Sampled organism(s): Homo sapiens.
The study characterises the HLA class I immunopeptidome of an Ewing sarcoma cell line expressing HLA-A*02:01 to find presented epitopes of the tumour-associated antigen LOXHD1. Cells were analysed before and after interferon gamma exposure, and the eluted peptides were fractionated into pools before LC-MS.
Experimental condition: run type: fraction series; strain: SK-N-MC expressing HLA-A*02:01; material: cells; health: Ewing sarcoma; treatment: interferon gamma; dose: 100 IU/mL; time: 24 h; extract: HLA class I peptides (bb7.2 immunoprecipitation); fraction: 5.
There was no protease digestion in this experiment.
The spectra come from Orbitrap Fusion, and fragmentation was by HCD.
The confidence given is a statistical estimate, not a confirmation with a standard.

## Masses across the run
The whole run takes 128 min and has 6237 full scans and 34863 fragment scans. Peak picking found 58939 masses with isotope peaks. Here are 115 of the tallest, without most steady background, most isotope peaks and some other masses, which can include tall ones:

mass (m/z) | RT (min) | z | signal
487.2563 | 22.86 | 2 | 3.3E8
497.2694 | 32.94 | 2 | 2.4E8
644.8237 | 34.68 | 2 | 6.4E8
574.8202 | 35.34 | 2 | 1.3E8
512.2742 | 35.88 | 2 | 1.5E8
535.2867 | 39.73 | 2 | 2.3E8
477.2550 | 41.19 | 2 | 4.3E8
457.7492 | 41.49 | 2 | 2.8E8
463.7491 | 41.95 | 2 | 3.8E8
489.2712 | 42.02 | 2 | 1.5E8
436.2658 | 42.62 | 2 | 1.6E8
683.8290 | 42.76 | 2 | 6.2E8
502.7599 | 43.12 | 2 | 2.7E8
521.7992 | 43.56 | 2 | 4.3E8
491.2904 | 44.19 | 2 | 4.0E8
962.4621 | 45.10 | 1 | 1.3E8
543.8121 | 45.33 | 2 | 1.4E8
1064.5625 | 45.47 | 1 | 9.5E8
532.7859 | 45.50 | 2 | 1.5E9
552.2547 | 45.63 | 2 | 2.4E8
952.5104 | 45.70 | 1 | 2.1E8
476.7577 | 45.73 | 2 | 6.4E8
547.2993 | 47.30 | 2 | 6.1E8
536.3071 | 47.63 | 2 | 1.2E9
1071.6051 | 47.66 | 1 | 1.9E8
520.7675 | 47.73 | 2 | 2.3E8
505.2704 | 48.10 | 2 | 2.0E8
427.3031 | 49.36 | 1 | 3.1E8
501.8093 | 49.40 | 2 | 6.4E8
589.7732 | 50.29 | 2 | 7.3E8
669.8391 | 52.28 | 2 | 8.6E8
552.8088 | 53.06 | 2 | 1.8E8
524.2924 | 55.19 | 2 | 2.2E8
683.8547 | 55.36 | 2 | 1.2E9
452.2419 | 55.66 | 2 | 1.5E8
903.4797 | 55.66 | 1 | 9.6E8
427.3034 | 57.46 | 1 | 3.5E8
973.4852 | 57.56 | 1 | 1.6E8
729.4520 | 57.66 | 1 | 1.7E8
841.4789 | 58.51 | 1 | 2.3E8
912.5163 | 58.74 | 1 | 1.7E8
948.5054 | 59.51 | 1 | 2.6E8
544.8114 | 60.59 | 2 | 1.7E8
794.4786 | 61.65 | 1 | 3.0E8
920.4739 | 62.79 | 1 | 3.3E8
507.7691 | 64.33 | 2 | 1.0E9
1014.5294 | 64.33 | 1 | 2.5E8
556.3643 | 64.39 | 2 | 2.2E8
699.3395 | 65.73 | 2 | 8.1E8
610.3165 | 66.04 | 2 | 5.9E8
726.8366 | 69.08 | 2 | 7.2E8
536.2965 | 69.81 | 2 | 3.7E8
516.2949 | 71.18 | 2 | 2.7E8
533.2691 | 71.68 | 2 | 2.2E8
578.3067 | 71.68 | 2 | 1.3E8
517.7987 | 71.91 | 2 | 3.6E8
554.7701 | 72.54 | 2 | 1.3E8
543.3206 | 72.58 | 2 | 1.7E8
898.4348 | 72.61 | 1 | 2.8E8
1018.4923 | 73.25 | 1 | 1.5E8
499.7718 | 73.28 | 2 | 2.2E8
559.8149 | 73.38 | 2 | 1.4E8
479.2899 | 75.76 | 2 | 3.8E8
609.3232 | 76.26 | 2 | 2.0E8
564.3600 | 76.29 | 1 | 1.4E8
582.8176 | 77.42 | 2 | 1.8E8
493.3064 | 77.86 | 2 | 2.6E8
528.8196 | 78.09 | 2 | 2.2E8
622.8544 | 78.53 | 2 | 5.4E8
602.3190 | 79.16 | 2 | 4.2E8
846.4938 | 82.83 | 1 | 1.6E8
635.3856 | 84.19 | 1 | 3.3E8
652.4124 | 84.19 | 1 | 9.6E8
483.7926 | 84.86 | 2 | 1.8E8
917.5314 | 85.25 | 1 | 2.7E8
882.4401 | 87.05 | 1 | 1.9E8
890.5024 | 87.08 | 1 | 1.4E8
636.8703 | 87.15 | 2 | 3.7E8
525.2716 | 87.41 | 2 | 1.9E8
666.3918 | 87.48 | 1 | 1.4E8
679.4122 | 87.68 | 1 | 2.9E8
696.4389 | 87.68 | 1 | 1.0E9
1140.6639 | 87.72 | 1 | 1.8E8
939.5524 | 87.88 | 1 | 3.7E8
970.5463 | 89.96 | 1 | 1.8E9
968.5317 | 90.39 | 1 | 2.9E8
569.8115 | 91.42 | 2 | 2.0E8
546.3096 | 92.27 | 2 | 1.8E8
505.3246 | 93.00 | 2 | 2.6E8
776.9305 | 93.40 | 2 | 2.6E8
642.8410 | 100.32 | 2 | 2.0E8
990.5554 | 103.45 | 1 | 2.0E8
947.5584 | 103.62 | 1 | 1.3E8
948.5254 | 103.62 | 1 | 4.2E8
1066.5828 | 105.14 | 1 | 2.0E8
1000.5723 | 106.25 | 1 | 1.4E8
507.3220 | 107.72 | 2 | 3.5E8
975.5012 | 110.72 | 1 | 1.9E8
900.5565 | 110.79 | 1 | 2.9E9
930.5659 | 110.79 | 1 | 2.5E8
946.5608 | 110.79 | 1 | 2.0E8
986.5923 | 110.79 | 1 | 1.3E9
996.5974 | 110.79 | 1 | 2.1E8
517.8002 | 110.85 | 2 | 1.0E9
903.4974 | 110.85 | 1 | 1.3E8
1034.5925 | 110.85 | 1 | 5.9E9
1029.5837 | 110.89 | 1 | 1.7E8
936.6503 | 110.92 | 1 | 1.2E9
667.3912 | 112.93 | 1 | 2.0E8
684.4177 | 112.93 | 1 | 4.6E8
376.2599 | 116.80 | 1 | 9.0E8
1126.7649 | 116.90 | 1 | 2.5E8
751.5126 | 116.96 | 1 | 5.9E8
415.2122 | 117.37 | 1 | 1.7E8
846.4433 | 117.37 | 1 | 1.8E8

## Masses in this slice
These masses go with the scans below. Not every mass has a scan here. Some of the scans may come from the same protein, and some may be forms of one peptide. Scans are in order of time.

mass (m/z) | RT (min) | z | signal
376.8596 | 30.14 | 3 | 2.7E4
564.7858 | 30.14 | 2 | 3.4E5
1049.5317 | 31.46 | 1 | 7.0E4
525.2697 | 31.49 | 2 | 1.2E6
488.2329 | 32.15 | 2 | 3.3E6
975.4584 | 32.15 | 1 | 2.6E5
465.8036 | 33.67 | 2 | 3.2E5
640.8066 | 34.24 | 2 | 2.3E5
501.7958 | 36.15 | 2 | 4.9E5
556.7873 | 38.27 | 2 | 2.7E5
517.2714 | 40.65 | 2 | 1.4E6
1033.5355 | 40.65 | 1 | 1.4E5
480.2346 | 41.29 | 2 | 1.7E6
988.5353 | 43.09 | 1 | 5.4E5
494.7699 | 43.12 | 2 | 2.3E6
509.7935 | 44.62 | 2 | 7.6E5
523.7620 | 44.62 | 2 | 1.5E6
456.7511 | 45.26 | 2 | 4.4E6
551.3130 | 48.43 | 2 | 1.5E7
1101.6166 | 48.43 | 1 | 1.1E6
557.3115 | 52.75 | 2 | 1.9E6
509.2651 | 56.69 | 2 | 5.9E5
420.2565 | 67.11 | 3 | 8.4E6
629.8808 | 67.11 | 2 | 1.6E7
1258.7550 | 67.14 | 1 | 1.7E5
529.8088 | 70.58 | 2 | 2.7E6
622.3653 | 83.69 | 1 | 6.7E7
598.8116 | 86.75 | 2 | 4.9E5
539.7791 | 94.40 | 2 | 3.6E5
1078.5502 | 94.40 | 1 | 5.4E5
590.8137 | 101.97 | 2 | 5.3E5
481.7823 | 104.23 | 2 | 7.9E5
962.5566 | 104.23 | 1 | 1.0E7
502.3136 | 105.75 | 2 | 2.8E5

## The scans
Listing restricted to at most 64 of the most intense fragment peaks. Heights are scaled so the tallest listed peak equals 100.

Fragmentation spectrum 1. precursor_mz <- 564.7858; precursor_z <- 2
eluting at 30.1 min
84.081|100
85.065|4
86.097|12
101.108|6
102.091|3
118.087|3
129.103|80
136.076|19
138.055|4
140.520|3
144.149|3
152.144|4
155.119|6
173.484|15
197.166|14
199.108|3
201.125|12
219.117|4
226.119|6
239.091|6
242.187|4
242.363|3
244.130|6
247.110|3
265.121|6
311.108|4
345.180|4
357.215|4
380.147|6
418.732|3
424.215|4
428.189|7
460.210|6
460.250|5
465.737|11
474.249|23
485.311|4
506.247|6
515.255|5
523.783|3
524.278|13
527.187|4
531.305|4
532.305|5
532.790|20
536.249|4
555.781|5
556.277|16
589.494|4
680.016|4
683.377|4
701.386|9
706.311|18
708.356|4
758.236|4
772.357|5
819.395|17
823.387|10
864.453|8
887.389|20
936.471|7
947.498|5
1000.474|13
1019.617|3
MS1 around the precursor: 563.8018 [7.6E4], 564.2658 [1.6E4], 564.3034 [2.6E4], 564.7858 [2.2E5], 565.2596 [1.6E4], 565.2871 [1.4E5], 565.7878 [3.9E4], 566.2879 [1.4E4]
Best hit: KIDKTDYM(+15.99)V (confidence 99%)
From: Rho GDP-dissociation inhibitor 1 (ARHGDIA, P52565)
Peak identities: imm K-NH3 at 84.081 | y7 at 887.389 | precursor-CH4SO²⁺ at 532.790 | imm Y at 136.076 | precursor-NH3²⁺ at 556.277 | y8 at 1000.474 | imm L/I at 86.097 | y2-CH4SO at 201.125 | y7-CH4SO at 823.387 | b6 at 701.386 | b7 at 864.453 | y8-CH4SO at 936.471 | y3 at 428.189 | internal TDY at 380.147 | a1 at 101.108 | internal DKTD at 460.210 | y2 at 265.121 | b8²⁺ at 506.247 | precursor-H2O²⁺ at 555.781 | y6 at 772.357 | internal TDYM(+15.99) at 527.187 | b2 at 242.187 | b4 at 485.311 | b3 at 357.215 | internal DKT at 345.180 | b6-H2O at 683.377 | y6-CH4SO at 708.356 | b7-NH3²⁺ at 424.215 | y1 at 118.087

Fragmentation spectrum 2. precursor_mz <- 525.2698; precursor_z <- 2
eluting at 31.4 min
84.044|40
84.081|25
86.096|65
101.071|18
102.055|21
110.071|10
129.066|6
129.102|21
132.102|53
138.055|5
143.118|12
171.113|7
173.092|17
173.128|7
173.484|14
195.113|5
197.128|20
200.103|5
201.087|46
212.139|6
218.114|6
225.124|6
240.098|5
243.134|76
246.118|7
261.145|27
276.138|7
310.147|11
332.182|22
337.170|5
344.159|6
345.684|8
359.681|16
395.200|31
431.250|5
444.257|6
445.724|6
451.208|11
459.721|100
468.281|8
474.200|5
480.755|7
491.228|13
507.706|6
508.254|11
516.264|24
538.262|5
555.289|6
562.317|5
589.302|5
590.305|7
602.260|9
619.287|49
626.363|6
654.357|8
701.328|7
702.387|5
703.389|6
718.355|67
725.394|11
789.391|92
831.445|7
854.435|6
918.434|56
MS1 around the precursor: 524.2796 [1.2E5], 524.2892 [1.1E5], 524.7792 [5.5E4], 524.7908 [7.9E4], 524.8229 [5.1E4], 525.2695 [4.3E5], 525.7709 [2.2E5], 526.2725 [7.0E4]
Best hit: KM(+15.99)SQQVAEL (confidence 99%)
From: Nesprin-1 (SYNE1, Q8NF91)
Peak identities: b8²⁺ at 459.721 | b7 at 789.391 | y2-H2O at 243.134 | b6 at 718.355 | imm L/I at 86.096 | b8 at 918.434 | y1 at 132.102 | b5 at 619.287 | internal AE at 201.087 | imm E-H2O at 84.044 | b7²⁺ at 395.200 | y2 at 261.145 | imm K-NH3 at 84.081 | precursor-H2O²⁺ at 516.264 | y3 at 332.182 | imm E at 102.055 | imm Q at 101.071 | internal AE-CO at 173.092 | b6²⁺ at 359.681 | b4 at 491.228 | internal VA-CO at 143.118 | b5²⁺ at 310.147 | b8-NH3²⁺ at 451.208 | b7-CH4SO at 725.394 | b5-NH3 at 602.260 | b6-CH4SO at 654.357 | b6-NH3 at 701.328 | b2 at 276.138 | internal VA at 171.113 | b4²⁺ at 246.118 | b8-CH4SO at 854.435 | b2-CH4SO at 212.139 | internal SQQ at 344.159 | b5-CH4SO at 555.289 | y4 at 431.250 | b4-NH3 at 474.200

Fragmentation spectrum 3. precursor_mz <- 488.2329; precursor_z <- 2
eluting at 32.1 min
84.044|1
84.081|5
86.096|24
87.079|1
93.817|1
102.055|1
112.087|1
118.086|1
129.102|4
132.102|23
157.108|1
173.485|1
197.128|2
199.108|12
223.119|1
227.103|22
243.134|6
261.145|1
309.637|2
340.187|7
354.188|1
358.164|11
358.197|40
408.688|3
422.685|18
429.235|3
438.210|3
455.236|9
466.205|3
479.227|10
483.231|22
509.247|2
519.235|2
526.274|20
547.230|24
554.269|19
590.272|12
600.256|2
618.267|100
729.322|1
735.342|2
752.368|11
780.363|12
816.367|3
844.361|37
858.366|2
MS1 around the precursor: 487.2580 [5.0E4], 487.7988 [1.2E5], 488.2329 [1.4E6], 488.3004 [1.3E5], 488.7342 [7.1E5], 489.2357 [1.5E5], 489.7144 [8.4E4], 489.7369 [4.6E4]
Best hit: RM(+15.99)GGEAPEL (confidence 99%)
From: Apoptosis regulator BAX (BAX, Q07812)
Peak identities: b6 at 618.267 | y3 at 358.197 | b8 at 844.361 | b5 at 547.230 | imm L/I at 86.096 | y1 at 132.102 | b5-CH4SO at 483.231 | internal PE at 227.103 | b6-CH4SO at 554.269 | b8²⁺ at 422.685 | a6 at 590.272 | internal PE-CO at 199.108 | b8-CH4SO at 780.363 | b7²⁺ at 358.164 | precursor-H2O²⁺ at 479.227 | y3-H2O at 340.187 | y2-H2O at 243.134 | y4 at 429.235 | a8 at 816.367 | a5 at 519.235 | b6-H2O at 600.256 | b6²⁺ at 309.637 | y2 at 261.145 | imm E at 102.055 | imm E-H2O at 84.044 | b4-CH4SO at 354.188 | imm R-NH3 at 112.087

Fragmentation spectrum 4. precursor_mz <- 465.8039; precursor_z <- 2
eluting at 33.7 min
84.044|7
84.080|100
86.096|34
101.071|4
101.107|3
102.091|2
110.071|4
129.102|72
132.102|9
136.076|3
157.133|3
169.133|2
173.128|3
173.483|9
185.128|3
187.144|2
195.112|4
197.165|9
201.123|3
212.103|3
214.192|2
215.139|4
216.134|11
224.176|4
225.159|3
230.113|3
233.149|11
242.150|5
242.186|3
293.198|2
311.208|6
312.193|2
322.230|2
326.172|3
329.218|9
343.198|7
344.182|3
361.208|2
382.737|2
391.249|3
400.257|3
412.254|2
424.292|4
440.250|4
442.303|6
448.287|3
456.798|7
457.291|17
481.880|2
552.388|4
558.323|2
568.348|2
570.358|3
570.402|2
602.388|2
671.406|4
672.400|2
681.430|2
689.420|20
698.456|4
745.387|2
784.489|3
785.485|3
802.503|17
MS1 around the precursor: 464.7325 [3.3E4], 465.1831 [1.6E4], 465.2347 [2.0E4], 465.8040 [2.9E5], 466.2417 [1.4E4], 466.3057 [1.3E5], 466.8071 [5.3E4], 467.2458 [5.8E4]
Best hit: KLSKIQTL (confidence 80%); alternatively KLSKLQTI (confidence 15%)
Leucine and isoleucine cannot be told apart here.
From: Twist-related protein 1 (TWIST1, Q15672) (or a close relative)
Peak identities (top candidate): imm K-NH3 at 84.080 | imm L/I at 86.096 | y6 at 689.420 | y7 at 802.503 | precursor-NH3²⁺ at 457.291 | y2 at 233.149 | internal SK at 216.134 | b3 at 329.218 | y1 at 132.102 | y3-H2O at 343.198 | imm Q-NH3 at 84.044 | precursor-H2O²⁺ at 456.798 | b3-H2O at 311.208 | internal LSKI at 442.303 | internal IQ at 242.150 | y2-H2O at 215.139 | y6-H2O at 671.406 | b6 at 698.456 | b2-H2O at 224.176 | b5-H2O at 552.388 | imm Q at 101.071 | a1 at 101.107 | b2-NH3 at 225.159 | b7²⁺ at 400.257 | internal LS-CO at 173.128 | b2 at 242.186 | internal QT at 230.113 | internal LS at 201.123 | internal QT-H2O at 212.103 | y7-H2O at 784.489 | y3-NH3 at 344.182 | b7-H2O²⁺ at 391.249 | b5 at 570.402 | y5 at 602.388 | b6-NH3 at 681.430 | b3-NH3 at 312.193 | y3 at 361.208 | a2 at 214.192

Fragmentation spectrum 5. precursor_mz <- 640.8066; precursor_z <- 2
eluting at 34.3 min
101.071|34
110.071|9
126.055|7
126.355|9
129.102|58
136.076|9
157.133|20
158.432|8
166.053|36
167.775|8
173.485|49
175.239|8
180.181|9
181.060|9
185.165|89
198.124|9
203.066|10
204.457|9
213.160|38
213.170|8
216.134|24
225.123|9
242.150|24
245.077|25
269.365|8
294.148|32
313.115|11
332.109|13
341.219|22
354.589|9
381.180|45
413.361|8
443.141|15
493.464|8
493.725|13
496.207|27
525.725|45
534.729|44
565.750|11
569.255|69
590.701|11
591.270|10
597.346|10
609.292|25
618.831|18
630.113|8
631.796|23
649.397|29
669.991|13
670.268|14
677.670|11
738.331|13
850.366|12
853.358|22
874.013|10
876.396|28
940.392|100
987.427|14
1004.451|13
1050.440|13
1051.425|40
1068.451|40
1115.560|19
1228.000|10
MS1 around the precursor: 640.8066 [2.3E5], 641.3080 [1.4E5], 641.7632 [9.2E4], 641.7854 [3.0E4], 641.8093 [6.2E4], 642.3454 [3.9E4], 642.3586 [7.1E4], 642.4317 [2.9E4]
Best hit: VLQSDELDSKM(+15.99) (confidence 99%)
From: Twist-related protein 1 (TWIST1, Q15672)
Peak identities: y8 at 940.392 | a2 at 185.165 | y3 at 381.180 | y9-H2O²⁺ at 525.725 | y9²⁺ at 534.729 | y9-NH3 at 1051.425 | y9 at 1068.451 | b2 at 213.160 | y1 at 166.053 | imm Q at 101.071 | y2 at 294.148 | y8-CH4SO at 876.396 | y4 at 496.207 | internal DE at 245.077 | y5 at 609.292 | internal LQ at 242.150 | internal SK at 216.134 | precursor-H2O²⁺ at 631.796 | b3 at 341.219 | y7 at 853.358 | b10 at 1115.560 | y6 at 738.331 | y9-H2O at 1050.440 | internal SDE at 332.109 | y9-CH4SO at 1004.451 | y10²⁺ at 591.270 | internal SD at 203.066 | internal SK-H2O at 198.124

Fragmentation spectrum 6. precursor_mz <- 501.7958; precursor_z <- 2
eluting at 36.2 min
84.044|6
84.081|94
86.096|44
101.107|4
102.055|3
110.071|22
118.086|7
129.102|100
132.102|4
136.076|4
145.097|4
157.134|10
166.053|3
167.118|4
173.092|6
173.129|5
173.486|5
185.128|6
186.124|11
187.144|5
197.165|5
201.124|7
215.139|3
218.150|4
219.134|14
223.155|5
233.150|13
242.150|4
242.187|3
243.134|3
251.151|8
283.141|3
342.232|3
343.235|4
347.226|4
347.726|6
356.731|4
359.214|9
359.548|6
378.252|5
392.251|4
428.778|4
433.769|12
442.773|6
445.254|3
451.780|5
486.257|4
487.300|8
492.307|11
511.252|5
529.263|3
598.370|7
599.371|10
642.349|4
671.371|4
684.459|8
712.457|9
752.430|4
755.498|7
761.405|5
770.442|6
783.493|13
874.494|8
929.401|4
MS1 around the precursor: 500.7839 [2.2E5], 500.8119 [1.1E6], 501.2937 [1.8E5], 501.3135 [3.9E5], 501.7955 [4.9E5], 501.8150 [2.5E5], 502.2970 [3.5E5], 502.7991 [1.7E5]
Best hit: KLEDGKVTI (confidence 98%)
From: Serine/threonine-protein phosphatase 5 (PPP5C, P53041)
Peak identities: imm K-NH3 at 84.081 | imm L/I at 86.096 | y2 at 233.150 | y8 at 874.494 | imm E-H2O at 84.044 | b7 at 770.442 | y7 at 761.405 | b7-H2O at 752.430 | y1 at 132.102 | b6 at 671.371 | b4 at 486.257 | a1 at 101.107 | a3 at 343.235 | y2-H2O at 215.139 | b2 at 242.187 | imm E at 102.055

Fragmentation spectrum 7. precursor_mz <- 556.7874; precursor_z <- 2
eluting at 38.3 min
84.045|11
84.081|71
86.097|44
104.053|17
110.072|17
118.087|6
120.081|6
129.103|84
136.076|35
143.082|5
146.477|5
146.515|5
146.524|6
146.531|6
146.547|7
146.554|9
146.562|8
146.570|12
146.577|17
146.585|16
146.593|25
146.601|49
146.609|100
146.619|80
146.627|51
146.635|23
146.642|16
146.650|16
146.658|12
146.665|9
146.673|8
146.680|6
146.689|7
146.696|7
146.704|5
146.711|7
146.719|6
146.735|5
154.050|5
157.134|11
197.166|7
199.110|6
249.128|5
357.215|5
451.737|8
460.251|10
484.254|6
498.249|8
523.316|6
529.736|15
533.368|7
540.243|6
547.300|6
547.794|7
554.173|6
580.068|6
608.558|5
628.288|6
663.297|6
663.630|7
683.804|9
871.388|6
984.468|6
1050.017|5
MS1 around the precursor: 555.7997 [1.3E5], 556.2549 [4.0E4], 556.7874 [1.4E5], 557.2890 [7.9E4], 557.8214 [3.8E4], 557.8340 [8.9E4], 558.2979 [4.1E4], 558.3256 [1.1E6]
Compared with scan 1, the neutral mass is about 16.00 Da lighter. Recurring here: scan 1's b3 and y1. Shifted by that mass, divided by the ion's charge: scan 1's b8²⁺ to 498.249, y2 to 249.128, y7 to 871.388, y8 to 984.468.
Best hit: KIDKTDYMV (confidence 90%)
From: Rho GDP-dissociation inhibitor 1 (ARHGDIA, P52565)
Peak identities: imm K-NH3 at 84.081 | imm L/I at 86.097 | imm Y at 136.076 | imm M at 104.053 | b8²⁺ at 498.249 | y7 at 871.388 | y1 at 118.087 | y8 at 984.468 | y2 at 249.128 | b3 at 357.215

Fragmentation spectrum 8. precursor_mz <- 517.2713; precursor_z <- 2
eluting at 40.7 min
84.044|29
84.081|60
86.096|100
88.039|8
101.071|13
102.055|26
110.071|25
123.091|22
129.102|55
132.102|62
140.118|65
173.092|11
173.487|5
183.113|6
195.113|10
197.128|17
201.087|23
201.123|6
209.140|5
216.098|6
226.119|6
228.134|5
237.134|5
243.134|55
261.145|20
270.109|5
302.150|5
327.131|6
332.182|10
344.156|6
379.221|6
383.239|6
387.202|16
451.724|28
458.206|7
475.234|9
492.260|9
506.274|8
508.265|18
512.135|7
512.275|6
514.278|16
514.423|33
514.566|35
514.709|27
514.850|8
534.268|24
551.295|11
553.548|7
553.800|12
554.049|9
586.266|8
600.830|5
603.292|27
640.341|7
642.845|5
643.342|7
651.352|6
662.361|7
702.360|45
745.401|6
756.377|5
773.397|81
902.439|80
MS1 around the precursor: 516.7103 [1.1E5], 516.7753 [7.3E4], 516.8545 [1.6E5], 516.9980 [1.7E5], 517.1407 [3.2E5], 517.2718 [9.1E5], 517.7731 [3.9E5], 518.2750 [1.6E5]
Relative to scan 2, the neutral mass is about 16.00 Da lighter. Shared peaks include scan 2's y1, y2 and y3. Moved by the same mass, divided by the ion's charge: that scan's b4 to 475.234, b5 to 603.292, b5²⁺ to 302.150, b6 to 702.360, b7 to 773.397.
Best hit: KMSQQVAEL (confidence 99%)
From: Nesprin-1 (SYNE1, Q8NF91)
Peak identities: imm L/I at 86.096 | b7 at 773.397 | b8 at 902.439 | y1 at 132.102 | imm K-NH3 at 84.081 | y2-H2O at 243.134 | b6 at 702.360 | imm E-H2O at 84.044 | b8²⁺ at 451.724 | b5 at 603.292 | imm E at 102.055 | internal AE at 201.087 | y2 at 261.145 | precursor-H2O²⁺ at 508.265 | b7²⁺ at 387.202 | imm Q at 101.071 | internal AE-CO at 173.092 | y3 at 332.182 | b4 at 475.234 | b5-NH3 at 586.266 | b4-NH3 at 458.206 | internal SQQ at 344.156 | a7 at 745.401 | internal SQ at 216.098 | b5²⁺ at 302.150 | b7-NH3 at 756.377 | internal QV at 228.134

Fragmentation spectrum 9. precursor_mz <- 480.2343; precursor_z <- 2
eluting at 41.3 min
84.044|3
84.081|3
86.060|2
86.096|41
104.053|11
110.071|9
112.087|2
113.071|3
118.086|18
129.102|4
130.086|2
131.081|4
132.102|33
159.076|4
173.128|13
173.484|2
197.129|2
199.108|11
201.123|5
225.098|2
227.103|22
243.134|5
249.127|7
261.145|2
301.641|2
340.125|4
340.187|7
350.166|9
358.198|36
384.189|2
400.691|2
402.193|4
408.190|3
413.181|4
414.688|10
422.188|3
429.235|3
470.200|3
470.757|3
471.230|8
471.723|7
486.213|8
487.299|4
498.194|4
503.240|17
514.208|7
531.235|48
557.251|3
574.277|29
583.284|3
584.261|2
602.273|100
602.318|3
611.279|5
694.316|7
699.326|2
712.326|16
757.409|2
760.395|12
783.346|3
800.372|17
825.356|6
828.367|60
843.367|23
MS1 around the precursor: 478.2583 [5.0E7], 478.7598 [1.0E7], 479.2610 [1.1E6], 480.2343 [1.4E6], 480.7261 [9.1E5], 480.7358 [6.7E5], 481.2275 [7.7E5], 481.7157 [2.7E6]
Compared with scan 3, the neutral mass is about 16.00 Da lighter. The peaks in common include scan 3's y1, y2, y3 and y4. Shifted by that mass, divided by the ion's charge: that scan's b5 to 531.235, b6 to 602.273, b6²⁺ to 301.641, b7²⁺ to 350.166, b8 to 828.367.
Best hit: RMGGEAPEL (confidence 99%)
From: Apoptosis regulator BAX (BAX, Q07812)
Peak identities: b6 at 602.273 | b8 at 828.367 | b5 at 531.235 | imm L/I at 86.096 | y3 at 358.198 | y1 at 132.102 | a6 at 574.277 | internal PE at 227.103 | a8 at 800.372 | a5 at 503.240 | internal PE-CO at 199.108 | imm M at 104.053 | b8²⁺ at 414.688 | b7²⁺ at 350.166 | precursor-H2O²⁺ at 471.230 | precursor-NH3²⁺ at 471.723 | y3-H2O at 340.187 | b5-NH3 at 514.208 | y2-H2O at 243.134 | b4 at 402.193 | imm E-H2O at 84.044 | y4 at 429.235 | b7 at 699.326 | imm R-NH3 at 112.087 | b6²⁺ at 301.641 | y2 at 261.145 | b6-H2O at 584.261

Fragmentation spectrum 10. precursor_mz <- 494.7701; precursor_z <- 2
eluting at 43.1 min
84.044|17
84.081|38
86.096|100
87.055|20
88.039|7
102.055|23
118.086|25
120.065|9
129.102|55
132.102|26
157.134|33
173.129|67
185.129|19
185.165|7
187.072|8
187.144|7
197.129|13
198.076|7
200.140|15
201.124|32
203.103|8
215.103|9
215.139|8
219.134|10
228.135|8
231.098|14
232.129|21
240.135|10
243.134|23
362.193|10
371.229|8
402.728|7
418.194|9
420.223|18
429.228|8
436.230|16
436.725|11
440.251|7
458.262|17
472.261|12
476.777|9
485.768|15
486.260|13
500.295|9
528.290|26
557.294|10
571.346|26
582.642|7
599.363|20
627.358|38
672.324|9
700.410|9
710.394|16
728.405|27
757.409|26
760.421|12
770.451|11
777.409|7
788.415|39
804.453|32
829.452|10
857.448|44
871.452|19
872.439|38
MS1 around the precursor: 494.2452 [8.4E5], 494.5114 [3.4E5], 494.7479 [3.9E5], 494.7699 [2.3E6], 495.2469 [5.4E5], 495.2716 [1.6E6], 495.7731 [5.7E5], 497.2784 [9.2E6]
Best hit: SLKEIGENV (confidence 98%)
From: Kelch repeat and BTB domain-containing protein 4 (KBTBD4, Q9NVX7)
Peak identities: imm L/I at 86.096 | a2 at 173.129 | y7 at 788.415 | imm K-NH3 at 84.081 | b2 at 201.124 | b5 at 571.346 | b7 at 757.409 | y1 at 118.086 | imm E at 102.055 | y2 at 232.129 | imm N at 87.055 | b8 at 871.452 | imm E-H2O at 84.044 | b4 at 458.262 | b8²⁺ at 436.230 | precursor-H2O²⁺ at 485.768 | precursor-NH3²⁺ at 486.260 | y2-NH3 at 215.103 | y4 at 418.194 | internal LKE at 371.229 | b4-H2O at 440.251

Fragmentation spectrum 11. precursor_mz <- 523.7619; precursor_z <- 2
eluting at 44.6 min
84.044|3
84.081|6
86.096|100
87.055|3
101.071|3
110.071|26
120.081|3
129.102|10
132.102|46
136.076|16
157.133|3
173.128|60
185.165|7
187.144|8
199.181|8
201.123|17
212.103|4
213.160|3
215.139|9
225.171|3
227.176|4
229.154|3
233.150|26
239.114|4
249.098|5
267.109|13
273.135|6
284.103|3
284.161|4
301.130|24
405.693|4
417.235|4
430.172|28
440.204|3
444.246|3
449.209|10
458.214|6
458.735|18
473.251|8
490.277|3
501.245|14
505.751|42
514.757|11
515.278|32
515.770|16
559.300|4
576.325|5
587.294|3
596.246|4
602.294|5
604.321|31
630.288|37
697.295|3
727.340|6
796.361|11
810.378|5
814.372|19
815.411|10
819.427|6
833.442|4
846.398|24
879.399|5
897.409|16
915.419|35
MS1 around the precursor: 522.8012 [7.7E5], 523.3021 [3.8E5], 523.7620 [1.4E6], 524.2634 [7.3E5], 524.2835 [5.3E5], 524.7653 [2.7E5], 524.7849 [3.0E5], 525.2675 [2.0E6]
Best hit: SIYHEPSTI (confidence 99%)
From: Hyccin 2 (HYCC2, Q8IXS8)
Peak identities: imm L/I at 86.096 | a2 at 173.128 | y1 at 132.102 | b5 at 630.288 | b8 at 915.419 | internal YHE at 430.172 | imm H at 110.071 | y2 at 233.150 | y7 at 846.398 | internal YH at 301.130 | b7 at 814.372 | b2 at 201.123 | imm Y at 136.076 | b8-H2O at 897.409 | b4 at 501.245 | internal HE at 267.109 | precursor-H2O²⁺ at 514.757 | b7-H2O at 796.361 | b8-H2O²⁺ at 449.209 | y2-H2O at 215.139 | a4 at 473.251 | internal YH-CO at 273.135 | b8²⁺ at 458.214 | b6 at 727.340 | a5 at 602.294 | internal HE-H2O at 249.098 | y4 at 417.235 | internal HE-CO at 239.114 | imm E-H2O at 84.044
Looks chimeric with: RLYGNPNTL, charge 2, m/z 524.28; its peaks: y4 at 444.246 | b4 at 490.277 | b5 at 604.321 | b7 at 815.411

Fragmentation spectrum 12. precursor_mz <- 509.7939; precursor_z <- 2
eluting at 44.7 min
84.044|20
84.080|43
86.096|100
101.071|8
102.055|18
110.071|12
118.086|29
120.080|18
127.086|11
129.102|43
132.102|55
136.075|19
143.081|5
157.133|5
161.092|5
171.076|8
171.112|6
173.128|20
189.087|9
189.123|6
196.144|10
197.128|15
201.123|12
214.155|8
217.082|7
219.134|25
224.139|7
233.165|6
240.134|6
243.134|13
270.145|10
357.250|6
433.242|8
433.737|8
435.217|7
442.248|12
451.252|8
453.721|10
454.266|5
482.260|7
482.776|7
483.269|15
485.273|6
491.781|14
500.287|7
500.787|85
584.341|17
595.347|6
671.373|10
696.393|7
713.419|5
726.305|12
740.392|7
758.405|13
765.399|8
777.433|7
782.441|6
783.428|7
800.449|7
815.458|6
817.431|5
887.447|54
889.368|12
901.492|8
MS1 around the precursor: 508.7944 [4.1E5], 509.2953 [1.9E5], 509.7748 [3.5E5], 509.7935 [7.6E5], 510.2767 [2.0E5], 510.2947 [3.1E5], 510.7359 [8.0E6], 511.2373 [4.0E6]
Best hit: QLKELTSTV (confidence 98%)
From: Nesprin-1 (SYNE1, Q8NF91)
Peak identities: imm L/I at 86.096 | precursor-H2O²⁺ at 500.787 | imm K-NH3 at 84.080 | y1 at 118.086 | y2 at 219.134 | imm E-H2O at 84.044 | imm E at 102.055 | y2-H2O at 201.123 | b8-H2O²⁺ at 442.248 | b8²⁺ at 451.252 | a1 at 101.071 | b8 at 901.492 | a2 at 214.155 | y7 at 777.433 | b7 at 800.449 | b6-NH3 at 696.393 | b2-H2O at 224.139 | b4-NH3 at 482.260 | b7-NH3 at 783.428 | b7-H2O at 782.441 | b5-NH3 at 595.347 | b6 at 713.419
Looks chimeric with: KLDQVSSEI, charge 2, m/z 509.78; its peaks: y1 at 132.102 | b4 at 485.273 | b5 at 584.341 | b6 at 671.373 | b7 at 758.405 | b8 at 887.447

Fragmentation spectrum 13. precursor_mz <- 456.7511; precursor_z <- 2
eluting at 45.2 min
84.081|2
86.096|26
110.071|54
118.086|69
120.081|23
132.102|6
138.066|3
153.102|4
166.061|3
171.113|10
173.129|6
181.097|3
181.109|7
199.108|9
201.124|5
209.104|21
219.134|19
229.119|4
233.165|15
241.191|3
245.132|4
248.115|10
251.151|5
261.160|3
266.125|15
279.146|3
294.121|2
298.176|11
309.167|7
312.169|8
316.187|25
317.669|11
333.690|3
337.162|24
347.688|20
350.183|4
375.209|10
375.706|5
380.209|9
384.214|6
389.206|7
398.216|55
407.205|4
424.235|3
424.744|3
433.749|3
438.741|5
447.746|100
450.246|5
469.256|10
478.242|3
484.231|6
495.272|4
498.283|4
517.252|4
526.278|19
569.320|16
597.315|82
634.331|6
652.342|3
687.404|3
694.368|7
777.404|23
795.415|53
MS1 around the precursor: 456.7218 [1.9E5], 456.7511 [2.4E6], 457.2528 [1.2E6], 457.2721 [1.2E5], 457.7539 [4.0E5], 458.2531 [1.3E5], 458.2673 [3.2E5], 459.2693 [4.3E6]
Best hit: FIHAGAPTV (confidence 99%)
From: Zinc finger protein 644 (ZNF644, Q9H582)
Peak identities: precursor-H2O²⁺ at 447.746 | b6 at 597.315 | y1 at 118.086 | b3 at 398.216 | imm H at 110.071 | b8 at 795.415 | imm L/I at 86.096 | y3 at 316.187 | internal HAGA at 337.162 | b8-H2O at 777.404 | imm F at 120.081 | internal HA at 209.104 | b7²⁺ at 347.688 | y2 at 219.134 | b5 at 526.278 | a6 at 569.320 | internal HAG at 266.125 | a2 at 233.165 | y7-H2O²⁺ at 317.669 | y3-H2O at 298.176 | b4 at 469.256 | internal PT-CO at 171.113 | b3-H2O at 380.209 | internal PT at 199.108 | b7 at 694.368 | b8-H2O²⁺ at 389.206 | internal HA-CO at 181.109 | y7-H2O at 634.331 | y2-H2O at 201.124 | internal IH at 251.151 | a5 at 498.283 | internal PT-H2O at 181.097 | y7 at 652.342 | b2 at 261.160

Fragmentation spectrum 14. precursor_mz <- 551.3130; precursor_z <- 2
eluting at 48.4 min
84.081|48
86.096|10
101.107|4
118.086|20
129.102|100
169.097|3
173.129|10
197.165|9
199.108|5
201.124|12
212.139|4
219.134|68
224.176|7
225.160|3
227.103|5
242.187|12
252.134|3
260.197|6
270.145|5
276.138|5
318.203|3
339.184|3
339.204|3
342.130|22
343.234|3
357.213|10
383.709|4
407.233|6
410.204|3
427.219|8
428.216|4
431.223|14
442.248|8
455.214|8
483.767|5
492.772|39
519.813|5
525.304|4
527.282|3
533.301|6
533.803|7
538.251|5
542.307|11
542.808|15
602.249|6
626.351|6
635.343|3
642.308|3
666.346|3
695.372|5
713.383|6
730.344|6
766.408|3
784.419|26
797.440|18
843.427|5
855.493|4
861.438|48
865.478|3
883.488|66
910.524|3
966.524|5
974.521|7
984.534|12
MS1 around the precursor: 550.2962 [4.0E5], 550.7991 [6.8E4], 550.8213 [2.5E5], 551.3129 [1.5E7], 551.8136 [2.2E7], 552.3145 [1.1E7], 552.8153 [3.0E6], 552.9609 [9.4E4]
Best hit: KLDPATSAVTV (confidence 99%)
From: Kelch repeat and BTB domain-containing protein 4 (KBTBD4, Q9NVX7)
Peak identities: y2 at 219.134 | b9 at 883.488 | imm K-NH3 at 84.081 | b10²⁺ at 492.772 | b8 at 784.419 | y1 at 118.086 | b2 at 242.187 | y2-H2O at 201.124 | b10 at 984.534 | precursor-H2O²⁺ at 542.307 | imm L/I at 86.096 | b3 at 357.213 | b9²⁺ at 442.248 | b2-H2O at 224.176 | b7 at 713.383 | b6 at 626.351 | internal PAT at 270.145 | b7-H2O at 695.372 | b10-H2O at 966.524 | b10-H2O²⁺ at 483.767 | a1 at 101.107 | b5 at 525.304 | a9 at 855.493 | internal PATSA at 428.216 | b8-H2O²⁺ at 383.709 | b8-H2O at 766.408 | b9-H2O at 865.478 | y3 at 318.203 | internal PATSAV at 527.282 | internal PA at 169.097 | internal PAT-H2O at 252.134 | b2-NH3 at 225.160 | b3-H2O at 339.204
Looks chimeric with: KLPEDIM(+15.99)KL, charge 2, m/z 551.81; its peaks: y2 at 260.197 | y3 at 407.233 | y5 at 635.343 | b7 at 843.427 | y7 at 861.438 | y8 at 974.521

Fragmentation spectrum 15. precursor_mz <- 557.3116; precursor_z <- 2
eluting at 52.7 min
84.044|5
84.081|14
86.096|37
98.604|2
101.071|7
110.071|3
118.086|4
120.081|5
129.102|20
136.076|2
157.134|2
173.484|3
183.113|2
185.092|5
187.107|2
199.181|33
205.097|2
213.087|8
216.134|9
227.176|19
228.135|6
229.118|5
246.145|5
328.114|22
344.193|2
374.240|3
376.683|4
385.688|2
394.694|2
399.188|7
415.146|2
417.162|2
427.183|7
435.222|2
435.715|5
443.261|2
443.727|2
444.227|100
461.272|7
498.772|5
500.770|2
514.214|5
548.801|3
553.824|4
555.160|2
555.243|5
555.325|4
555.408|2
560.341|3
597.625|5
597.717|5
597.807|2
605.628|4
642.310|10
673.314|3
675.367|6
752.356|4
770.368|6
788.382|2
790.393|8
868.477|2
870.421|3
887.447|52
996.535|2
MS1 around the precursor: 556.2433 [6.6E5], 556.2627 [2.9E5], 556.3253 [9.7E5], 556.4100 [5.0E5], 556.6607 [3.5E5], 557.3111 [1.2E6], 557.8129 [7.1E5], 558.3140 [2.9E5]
Best hit: LLPDDVSKQV (confidence 99%)
From: Nesprin-1 (SYNE1, Q8NF91)
Peak identities: y8²⁺ at 444.227 | y8 at 887.447 | imm L/I at 86.096 | a2 at 199.181 | internal PDD at 328.114 | b2 at 227.176 | imm K-NH3 at 84.081 | internal PDDVSK at 642.310 | internal SK at 216.134 | y7 at 790.393 | internal PD at 213.087 | y4 at 461.272 | internal PDDV at 427.183 | imm Q at 101.071 | y6 at 675.367 | y2-H2O at 228.135 | y2-NH3 at 229.118 | internal PD-CO at 185.092 | y8-NH3²⁺ at 435.715 | y2 at 246.145 | internal PDDVS at 514.214 | imm Q-NH3 at 84.044 | b9²⁺ at 498.772 | y1 at 118.086 | y3 at 374.240 | y5 at 560.341 | y8-NH3 at 870.421 | precursor-NH3²⁺ at 548.801 | internal SKQ at 344.193 | y8-H2O²⁺ at 435.222 | b8 at 868.477 | y9²⁺ at 500.770 | b9 at 996.535 | y4-H2O at 443.261 | internal VS at 187.107 | internal DDVS at 417.162

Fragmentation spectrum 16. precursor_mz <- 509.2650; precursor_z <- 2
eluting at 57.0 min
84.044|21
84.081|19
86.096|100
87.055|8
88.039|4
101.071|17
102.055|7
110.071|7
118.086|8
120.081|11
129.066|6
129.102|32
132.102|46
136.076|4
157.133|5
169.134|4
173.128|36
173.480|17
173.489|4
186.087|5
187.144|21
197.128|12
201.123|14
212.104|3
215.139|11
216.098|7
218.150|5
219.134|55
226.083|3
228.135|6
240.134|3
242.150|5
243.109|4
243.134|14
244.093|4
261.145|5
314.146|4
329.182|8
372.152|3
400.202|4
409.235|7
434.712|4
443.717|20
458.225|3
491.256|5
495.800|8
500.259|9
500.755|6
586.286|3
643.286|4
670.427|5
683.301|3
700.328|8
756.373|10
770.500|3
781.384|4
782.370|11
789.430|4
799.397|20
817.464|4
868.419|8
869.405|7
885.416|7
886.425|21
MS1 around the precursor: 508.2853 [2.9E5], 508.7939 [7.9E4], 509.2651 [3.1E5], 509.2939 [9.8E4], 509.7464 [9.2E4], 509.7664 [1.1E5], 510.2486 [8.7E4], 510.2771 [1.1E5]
Best hit: TLNEQNVSL (confidence 99%)
From: Leukemia inhibitory factor receptor (LIFR, P42702)
Peak identities: imm L/I at 86.096 | y2 at 219.134 | y1 at 132.102 | a2 at 187.144 | b8 at 886.425 | imm E-H2O at 84.044 | b7 at 799.397 | imm Q at 101.071 | y2-H2O at 201.123 | b2-H2O at 197.128 | b7-NH3 at 782.370 | b2 at 215.139 | precursor-H2O²⁺ at 500.259 | b3 at 329.182 | b6 at 700.328 | imm N at 87.055 | b8-H2O at 868.419 | imm E at 102.055 | b8-NH3 at 869.405 | internal NE-CO at 216.098 | internal LN at 228.135 | precursor-NH3²⁺ at 500.755 | b7-H2O at 781.384 | internal NE at 244.093 | internal QN at 243.109 | b4 at 458.225 | internal NE-H2O at 226.083 | b6-NH3 at 683.301 | b5 at 586.286 | internal NEQ at 372.152

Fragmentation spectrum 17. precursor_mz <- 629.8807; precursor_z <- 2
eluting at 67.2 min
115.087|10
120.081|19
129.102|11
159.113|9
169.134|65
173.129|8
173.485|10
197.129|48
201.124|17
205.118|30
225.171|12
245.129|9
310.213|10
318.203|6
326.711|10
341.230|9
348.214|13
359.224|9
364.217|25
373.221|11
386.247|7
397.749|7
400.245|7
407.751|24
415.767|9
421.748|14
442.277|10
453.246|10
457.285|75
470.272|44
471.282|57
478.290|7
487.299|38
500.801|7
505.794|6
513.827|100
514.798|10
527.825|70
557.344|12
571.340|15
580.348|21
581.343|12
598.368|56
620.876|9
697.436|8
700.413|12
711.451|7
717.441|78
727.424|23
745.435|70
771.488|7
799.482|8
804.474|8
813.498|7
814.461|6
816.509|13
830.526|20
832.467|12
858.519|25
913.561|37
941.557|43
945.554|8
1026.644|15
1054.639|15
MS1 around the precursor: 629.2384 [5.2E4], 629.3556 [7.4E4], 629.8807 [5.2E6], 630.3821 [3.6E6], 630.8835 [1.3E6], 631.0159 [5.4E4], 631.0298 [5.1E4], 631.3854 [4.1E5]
Best hit: RLAEKFPVISV (confidence 99%)
From: Sorting nexin-18 (SNX18, Q96RF0)
Peak identities: a6 at 717.441 | internal FPVI at 457.285 | b9²⁺ at 527.825 | b6 at 745.435 | internal PV-CO at 169.134 | b8²⁺ at 471.282 | b5 at 598.368 | internal PV at 197.129 | b4 at 470.272 | b8 at 941.557 | a8 at 913.561 | y2 at 205.118 | b6-H2O²⁺ at 364.217 | b6-H2O at 727.424 | imm F at 120.081 | internal IS at 201.124 | a9 at 1026.644 | b10²⁺ at 571.340 | b9 at 1054.639 | b7²⁺ at 421.748 | b5-NH3 at 581.343 | b6²⁺ at 373.221 | internal PVI at 310.213 | a4 at 442.277 | b4-NH3 at 453.246 | precursor-H2O²⁺ at 620.876 | b3 at 341.230 | internal FP at 245.129 | internal IS-CO at 173.129 | y3 at 318.203

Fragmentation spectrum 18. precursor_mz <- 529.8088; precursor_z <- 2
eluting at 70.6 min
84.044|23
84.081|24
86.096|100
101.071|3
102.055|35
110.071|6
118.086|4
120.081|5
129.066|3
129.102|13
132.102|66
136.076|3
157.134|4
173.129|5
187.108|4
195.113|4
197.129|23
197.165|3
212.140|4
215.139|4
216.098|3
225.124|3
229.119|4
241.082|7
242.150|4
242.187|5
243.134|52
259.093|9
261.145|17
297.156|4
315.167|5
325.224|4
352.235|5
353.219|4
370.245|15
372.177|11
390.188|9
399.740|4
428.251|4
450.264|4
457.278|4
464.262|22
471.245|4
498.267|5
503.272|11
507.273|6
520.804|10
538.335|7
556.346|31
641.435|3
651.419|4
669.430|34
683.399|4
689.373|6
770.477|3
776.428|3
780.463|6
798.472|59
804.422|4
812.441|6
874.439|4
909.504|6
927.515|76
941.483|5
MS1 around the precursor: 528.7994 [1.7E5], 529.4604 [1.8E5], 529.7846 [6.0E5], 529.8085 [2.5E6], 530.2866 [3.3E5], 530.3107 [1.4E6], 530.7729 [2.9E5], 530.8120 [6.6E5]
Best hit: KLQSVLEEI (confidence 99%)
From: Nesprin-1 (SYNE1, Q8NF91)
Peak identities: imm L/I at 86.096 | b8 at 927.515 | y1 at 132.102 | b7 at 798.472 | y2-H2O at 243.134 | imm E at 102.055 | b6 at 669.430 | b5 at 556.346 | imm K-NH3 at 84.081 | imm E-H2O at 84.044 | b8²⁺ at 464.262 | y2 at 261.145 | b3 at 370.245 | y3-H2O at 372.177 | y4 at 503.272 | precursor-H2O²⁺ at 520.804 | y3 at 390.188 | internal EE at 259.093 | b5-H2O at 538.335 | internal EE-H2O at 241.082 | b7-H2O at 780.463 | y6 at 689.373 | b8-H2O at 909.504 | internal QSV at 315.167 | b2 at 242.187 | b3-H2O at 352.235 | internal QSV-H2O at 297.156 | b6-H2O at 651.419 | b3-NH3 at 353.219 | b4 at 457.278 | internal VLEE at 471.245 | internal LQ at 242.150 | b7²⁺ at 399.740 | internal LQSV at 428.251 | internal SV at 187.108 | imm Q at 101.071 | internal QS at 216.098 | a7 at 770.477 | a6 at 641.435

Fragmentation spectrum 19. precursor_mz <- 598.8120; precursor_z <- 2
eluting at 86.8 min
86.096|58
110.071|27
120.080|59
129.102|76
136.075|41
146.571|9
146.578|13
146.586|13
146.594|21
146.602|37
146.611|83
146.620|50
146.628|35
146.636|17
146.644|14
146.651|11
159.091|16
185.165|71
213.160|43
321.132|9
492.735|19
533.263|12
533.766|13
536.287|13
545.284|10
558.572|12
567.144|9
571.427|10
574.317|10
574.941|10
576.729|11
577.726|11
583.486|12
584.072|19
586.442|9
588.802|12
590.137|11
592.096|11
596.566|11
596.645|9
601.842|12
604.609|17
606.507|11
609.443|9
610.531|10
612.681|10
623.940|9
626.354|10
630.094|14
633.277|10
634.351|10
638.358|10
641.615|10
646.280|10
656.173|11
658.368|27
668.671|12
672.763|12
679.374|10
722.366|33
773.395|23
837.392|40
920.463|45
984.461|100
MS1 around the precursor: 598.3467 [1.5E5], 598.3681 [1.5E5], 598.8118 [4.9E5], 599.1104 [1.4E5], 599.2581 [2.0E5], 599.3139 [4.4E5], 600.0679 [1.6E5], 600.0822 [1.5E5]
Best hit: VLFDWM(+15.99)TRI (confidence 99%)
From: UBX domain-containing protein 8 (UBXN8, O00124)
Peak identities: y7 at 984.461 | a2 at 185.165 | imm F at 120.080 | imm L/I at 86.096 | y7-CH4SO at 920.463 | b2 at 213.160 | y6 at 837.392 | y5 at 722.366 | y5-CH4SO at 658.368 | y6-CH4SO at 773.395 | y7²⁺ at 492.735 | imm W at 159.091 | y4 at 536.287 | b8²⁺ iso1 at 533.766 | b8²⁺ at 533.263

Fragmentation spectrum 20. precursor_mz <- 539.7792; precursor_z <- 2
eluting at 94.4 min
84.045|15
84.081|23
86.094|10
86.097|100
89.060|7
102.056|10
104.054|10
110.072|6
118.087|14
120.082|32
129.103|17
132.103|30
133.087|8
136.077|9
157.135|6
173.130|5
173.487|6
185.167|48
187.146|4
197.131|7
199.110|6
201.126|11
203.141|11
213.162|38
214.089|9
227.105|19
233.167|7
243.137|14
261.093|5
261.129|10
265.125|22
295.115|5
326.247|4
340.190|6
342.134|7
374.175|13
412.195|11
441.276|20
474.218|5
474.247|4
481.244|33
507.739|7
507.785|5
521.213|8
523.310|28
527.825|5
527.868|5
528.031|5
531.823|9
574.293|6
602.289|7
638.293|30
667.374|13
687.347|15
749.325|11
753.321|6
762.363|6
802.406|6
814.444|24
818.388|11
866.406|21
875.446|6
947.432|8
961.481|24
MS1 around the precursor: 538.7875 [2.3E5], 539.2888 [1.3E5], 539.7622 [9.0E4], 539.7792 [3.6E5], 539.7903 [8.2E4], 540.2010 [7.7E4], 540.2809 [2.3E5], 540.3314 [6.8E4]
Best hit: IVLDPEFM(+15.99)V (confidence 99%)
From: Hyccin 2 (HYCC2, Q8IXS8)
Peak identities: imm L/I at 86.097 | a2 at 185.167 | b2 at 213.162 | imm F at 120.082 | y5 at 638.293 | b7 at 814.444 | b8 at 961.481 | y2 at 265.125 | y7 at 866.406 | b4 at 441.276 | internal PE at 227.105 | imm E-H2O at 84.045 | y1 at 118.087 | b6 at 667.374 | internal PEF at 374.175 | y3 at 412.195 | y2-CH4SO at 201.126 | imm M at 104.054 | imm E at 102.056 | internal PEFM(+15.99) at 521.213 | internal DPE at 342.134 | internal PE-CO at 199.110 | y5-CH4SO at 574.293 | y6 at 753.321 | y7-CH4SO at 802.406 | internal FM(+15.99) at 295.115 | precursor-CH4SO²⁺ at 507.785 | b3 at 326.247

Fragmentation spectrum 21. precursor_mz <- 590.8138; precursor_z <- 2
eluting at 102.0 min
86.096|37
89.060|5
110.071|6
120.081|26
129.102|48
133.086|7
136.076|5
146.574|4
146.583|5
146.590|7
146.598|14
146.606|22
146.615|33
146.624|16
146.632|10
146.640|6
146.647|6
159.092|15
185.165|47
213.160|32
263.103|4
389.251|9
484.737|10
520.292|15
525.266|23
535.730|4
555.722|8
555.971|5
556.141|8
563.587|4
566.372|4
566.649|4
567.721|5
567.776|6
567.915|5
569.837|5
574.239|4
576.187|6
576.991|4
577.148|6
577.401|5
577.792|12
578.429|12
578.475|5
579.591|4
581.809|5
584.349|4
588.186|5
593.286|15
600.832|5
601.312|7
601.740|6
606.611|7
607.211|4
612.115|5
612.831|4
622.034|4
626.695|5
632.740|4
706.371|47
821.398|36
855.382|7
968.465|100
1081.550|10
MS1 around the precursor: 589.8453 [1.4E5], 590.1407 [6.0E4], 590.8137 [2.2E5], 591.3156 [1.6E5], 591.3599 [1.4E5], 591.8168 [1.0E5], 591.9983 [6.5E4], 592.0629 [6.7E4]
Compared with scan 19, this peptide measures about 16.00 Da lighter. The peaks in common include scan 19's b2. Moved by the same mass, divided by the ion's charge: that scan's b8²⁺ to 525.266, y4 to 520.292, y5 to 706.371, y6 to 821.398, y7 to 968.465.
Best hit: VLFDWMTRI (confidence 99%)
From: UBX domain-containing protein 8 (UBXN8, O00124)
Peak identities: y7 at 968.465 | a2 at 185.165 | y5 at 706.371 | imm L/I at 86.096 | y6 at 821.398 | b2 at 213.160 | imm F at 120.081 | b8²⁺ at 525.266 | imm W at 159.092 | y4 at 520.292 | y8 at 1081.550 | y7²⁺ at 484.737 | y3 at 389.251 | precursor-H2O²⁺ at 581.809 | internal FD at 263.103

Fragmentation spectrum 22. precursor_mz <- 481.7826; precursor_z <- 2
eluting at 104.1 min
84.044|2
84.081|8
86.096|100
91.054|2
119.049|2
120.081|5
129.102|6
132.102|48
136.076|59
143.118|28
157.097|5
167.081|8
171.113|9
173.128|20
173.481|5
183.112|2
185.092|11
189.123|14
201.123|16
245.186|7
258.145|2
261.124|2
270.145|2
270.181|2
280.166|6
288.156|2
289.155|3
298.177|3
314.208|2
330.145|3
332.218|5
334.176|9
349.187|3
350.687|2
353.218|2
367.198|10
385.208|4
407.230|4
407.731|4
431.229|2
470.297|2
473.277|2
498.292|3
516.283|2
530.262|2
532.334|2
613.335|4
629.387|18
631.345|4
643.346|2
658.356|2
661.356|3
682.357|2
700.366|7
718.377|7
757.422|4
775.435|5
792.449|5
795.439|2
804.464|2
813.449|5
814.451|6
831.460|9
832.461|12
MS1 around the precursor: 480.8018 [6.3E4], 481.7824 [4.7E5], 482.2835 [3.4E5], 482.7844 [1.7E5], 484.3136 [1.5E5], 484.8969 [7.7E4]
Best hit: GLYPSISLL (confidence 99%)
From: Histone-lysine N-methyltransferase SMYD3 (SMYD3, Q9H7B4)
Peak identities: imm L/I at 86.096 | imm Y at 136.076 | y1 at 132.102 | a2 at 143.118 | internal SI-CO at 173.128 | y6 at 629.387 | internal SI at 201.123 | internal PS at 185.092 | b8 at 831.460 | b2 at 171.113 | b3 at 334.176 | internal PS-H2O at 167.081 | y2 at 245.186 | b7 at 718.377 | b7-H2O at 700.366 | internal PSI-H2O at 280.166 | y7 at 792.449 | internal PS-CO at 157.097 | y3 at 332.218 | b8-H2O at 813.449 | internal PSIS at 385.208 | b6-H2O at 613.335 | b6 at 631.345 | internal PSI at 298.177 | internal PSISL at 498.292 | y3-H2O at 314.208 | internal SIS-H2O at 270.145 | b4 at 431.229 | internal SI-H2O at 183.112 | internal YP at 261.124 | internal SIS at 288.156 | y5 at 532.334

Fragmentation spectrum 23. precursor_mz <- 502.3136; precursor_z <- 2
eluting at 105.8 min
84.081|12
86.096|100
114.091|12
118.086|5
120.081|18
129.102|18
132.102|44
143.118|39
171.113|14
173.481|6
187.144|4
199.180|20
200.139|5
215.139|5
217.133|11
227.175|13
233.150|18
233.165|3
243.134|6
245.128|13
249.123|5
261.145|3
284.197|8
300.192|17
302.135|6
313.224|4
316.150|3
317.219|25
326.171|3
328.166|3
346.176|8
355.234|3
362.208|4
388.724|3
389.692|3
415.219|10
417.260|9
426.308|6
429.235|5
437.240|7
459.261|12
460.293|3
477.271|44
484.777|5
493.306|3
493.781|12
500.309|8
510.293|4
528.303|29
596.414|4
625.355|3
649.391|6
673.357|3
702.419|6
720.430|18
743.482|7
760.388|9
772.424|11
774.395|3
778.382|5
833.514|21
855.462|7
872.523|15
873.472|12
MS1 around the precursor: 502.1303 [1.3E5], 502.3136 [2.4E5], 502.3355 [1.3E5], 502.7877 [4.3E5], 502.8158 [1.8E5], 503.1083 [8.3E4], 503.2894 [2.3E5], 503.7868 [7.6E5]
Best hit: GLLAKIFEL (confidence 99%)
From: Centrosomal protein of 55 kDa (CEP55, Q53EZ4)
Peak identities: imm L/I at 86.096 | y1 at 132.102 | a2 at 143.118 | y7 at 833.514 | y6 at 720.430 | imm F at 120.081 | b8 at 872.523 | b2 at 171.113 | imm K-NH3 at 84.081 | y1-H2O at 114.091 | y7²⁺ at 417.260 | b3 at 284.197 | b7 at 743.482 | y2-H2O at 243.134 | y5 at 649.391 | y6-H2O at 702.419 | internal LLAK at 426.308 | internal AK at 200.139 | internal LAK at 313.224 | b6 at 596.414 | internal AKIF at 460.293 | y2 at 261.145 | b4 at 355.234 | precursor-H2O²⁺ at 493.306 | b5-H2O²⁺ at 233.165
Looks chimeric with: LLSDVPFTL, charge 2, m/z 502.79; its peaks: b2 at 227.175 | y2 at 233.150 | b4 at 429.235 | y4 at 477.271 | b5 at 528.303 | b6 at 625.355 | b7 at 772.424 | b8 at 873.472

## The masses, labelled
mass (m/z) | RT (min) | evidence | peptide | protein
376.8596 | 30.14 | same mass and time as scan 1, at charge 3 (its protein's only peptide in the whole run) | KIDKTDYM(+15.99)V | ARHGDIA (rests on one peptide)
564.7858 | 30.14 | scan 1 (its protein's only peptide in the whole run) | KIDKTDYM(+15.99)V | ARHGDIA (rests on one peptide)
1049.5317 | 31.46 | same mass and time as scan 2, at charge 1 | KM(+15.99)SQQVAEL | SYNE1
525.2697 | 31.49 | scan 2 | KM(+15.99)SQQVAEL | SYNE1
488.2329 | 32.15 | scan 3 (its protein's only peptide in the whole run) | RM(+15.99)GGEAPEL | BAX (rests on one peptide)
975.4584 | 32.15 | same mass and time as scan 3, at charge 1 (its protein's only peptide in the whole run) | RM(+15.99)GGEAPEL | BAX (rests on one peptide)
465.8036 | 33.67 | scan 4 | KLSKIQTL (I or L uncertain) | TWIST1 (or a close relative)
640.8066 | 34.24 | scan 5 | VLQSDELDSKM(+15.99) | TWIST1
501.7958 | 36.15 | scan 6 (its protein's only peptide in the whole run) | KLEDGKVTI | PPP5C (rests on one peptide)
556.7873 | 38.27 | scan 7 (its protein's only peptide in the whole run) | KIDKTDYMV | ARHGDIA (rests on one peptide)
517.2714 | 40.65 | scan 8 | KMSQQVAEL | SYNE1
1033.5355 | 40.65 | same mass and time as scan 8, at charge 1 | KMSQQVAEL | SYNE1
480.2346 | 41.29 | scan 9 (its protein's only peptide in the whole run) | RMGGEAPEL | BAX (rests on one peptide)
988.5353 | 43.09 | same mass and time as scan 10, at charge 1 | SLKEIGENV | KBTBD4
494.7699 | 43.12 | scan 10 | SLKEIGENV | KBTBD4
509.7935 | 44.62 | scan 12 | QLKELTSTV | SYNE1
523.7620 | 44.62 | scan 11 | SIYHEPSTI | HYCC2
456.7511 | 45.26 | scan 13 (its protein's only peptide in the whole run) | FIHAGAPTV | ZNF644 (rests on one peptide)
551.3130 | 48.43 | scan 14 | KLDPATSAVTV | KBTBD4
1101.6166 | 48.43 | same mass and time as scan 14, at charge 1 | KLDPATSAVTV | KBTBD4
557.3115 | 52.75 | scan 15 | LLPDDVSKQV | SYNE1
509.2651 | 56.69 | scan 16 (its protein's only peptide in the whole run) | TLNEQNVSL | LIFR (rests on one peptide)
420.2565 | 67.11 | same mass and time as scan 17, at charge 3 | RLAEKFPVISV | SNX18
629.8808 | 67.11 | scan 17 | RLAEKFPVISV | SNX18
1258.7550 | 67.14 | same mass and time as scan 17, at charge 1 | RLAEKFPVISV | SNX18
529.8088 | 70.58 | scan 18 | KLQSVLEEI | SYNE1
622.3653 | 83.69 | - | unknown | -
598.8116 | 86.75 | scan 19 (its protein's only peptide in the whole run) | VLFDWM(+15.99)TRI | UBXN8 (rests on one peptide)
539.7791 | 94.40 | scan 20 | IVLDPEFM(+15.99)V | HYCC2
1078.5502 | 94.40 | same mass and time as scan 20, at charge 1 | IVLDPEFM(+15.99)V | HYCC2
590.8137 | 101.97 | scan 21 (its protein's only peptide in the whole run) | VLFDWMTRI | UBXN8 (rests on one peptide)
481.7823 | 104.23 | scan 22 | GLYPSISLL | SMYD3
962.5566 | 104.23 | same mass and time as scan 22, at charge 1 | GLYPSISLL | SMYD3
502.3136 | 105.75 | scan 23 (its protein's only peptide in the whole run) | GLLAKIFEL | CEP55 (rests on one peptide)

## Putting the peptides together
- Scans 2, 8, 12, 15 and 18: 4 peptides of Nesprin-1 (SYNE1, Q8NF91). These scans cover residues 3215-3223, 3796-3804, 4484-4493 and 5601-5609 of its 8797 residues.
- Scans 4 and 5: 2 peptides of Twist-related protein 1 (TWIST1, Q15672). These scans cover residues 142-149 and 162-172 of its 202 residues. 1 of the peptides could also come from a close relative.
- Scans 10 and 14: 2 peptides of Kelch repeat and BTB domain-containing protein 4 (KBTBD4, Q9NVX7). These scans cover residues 246-254 and 508-518 of its 534 residues.
- Scans 11 and 20: 2 peptides of Hyccin 2 (HYCC2, Q8IXS8). These scans cover residues 134-142 and 230-238 of its 530 residues.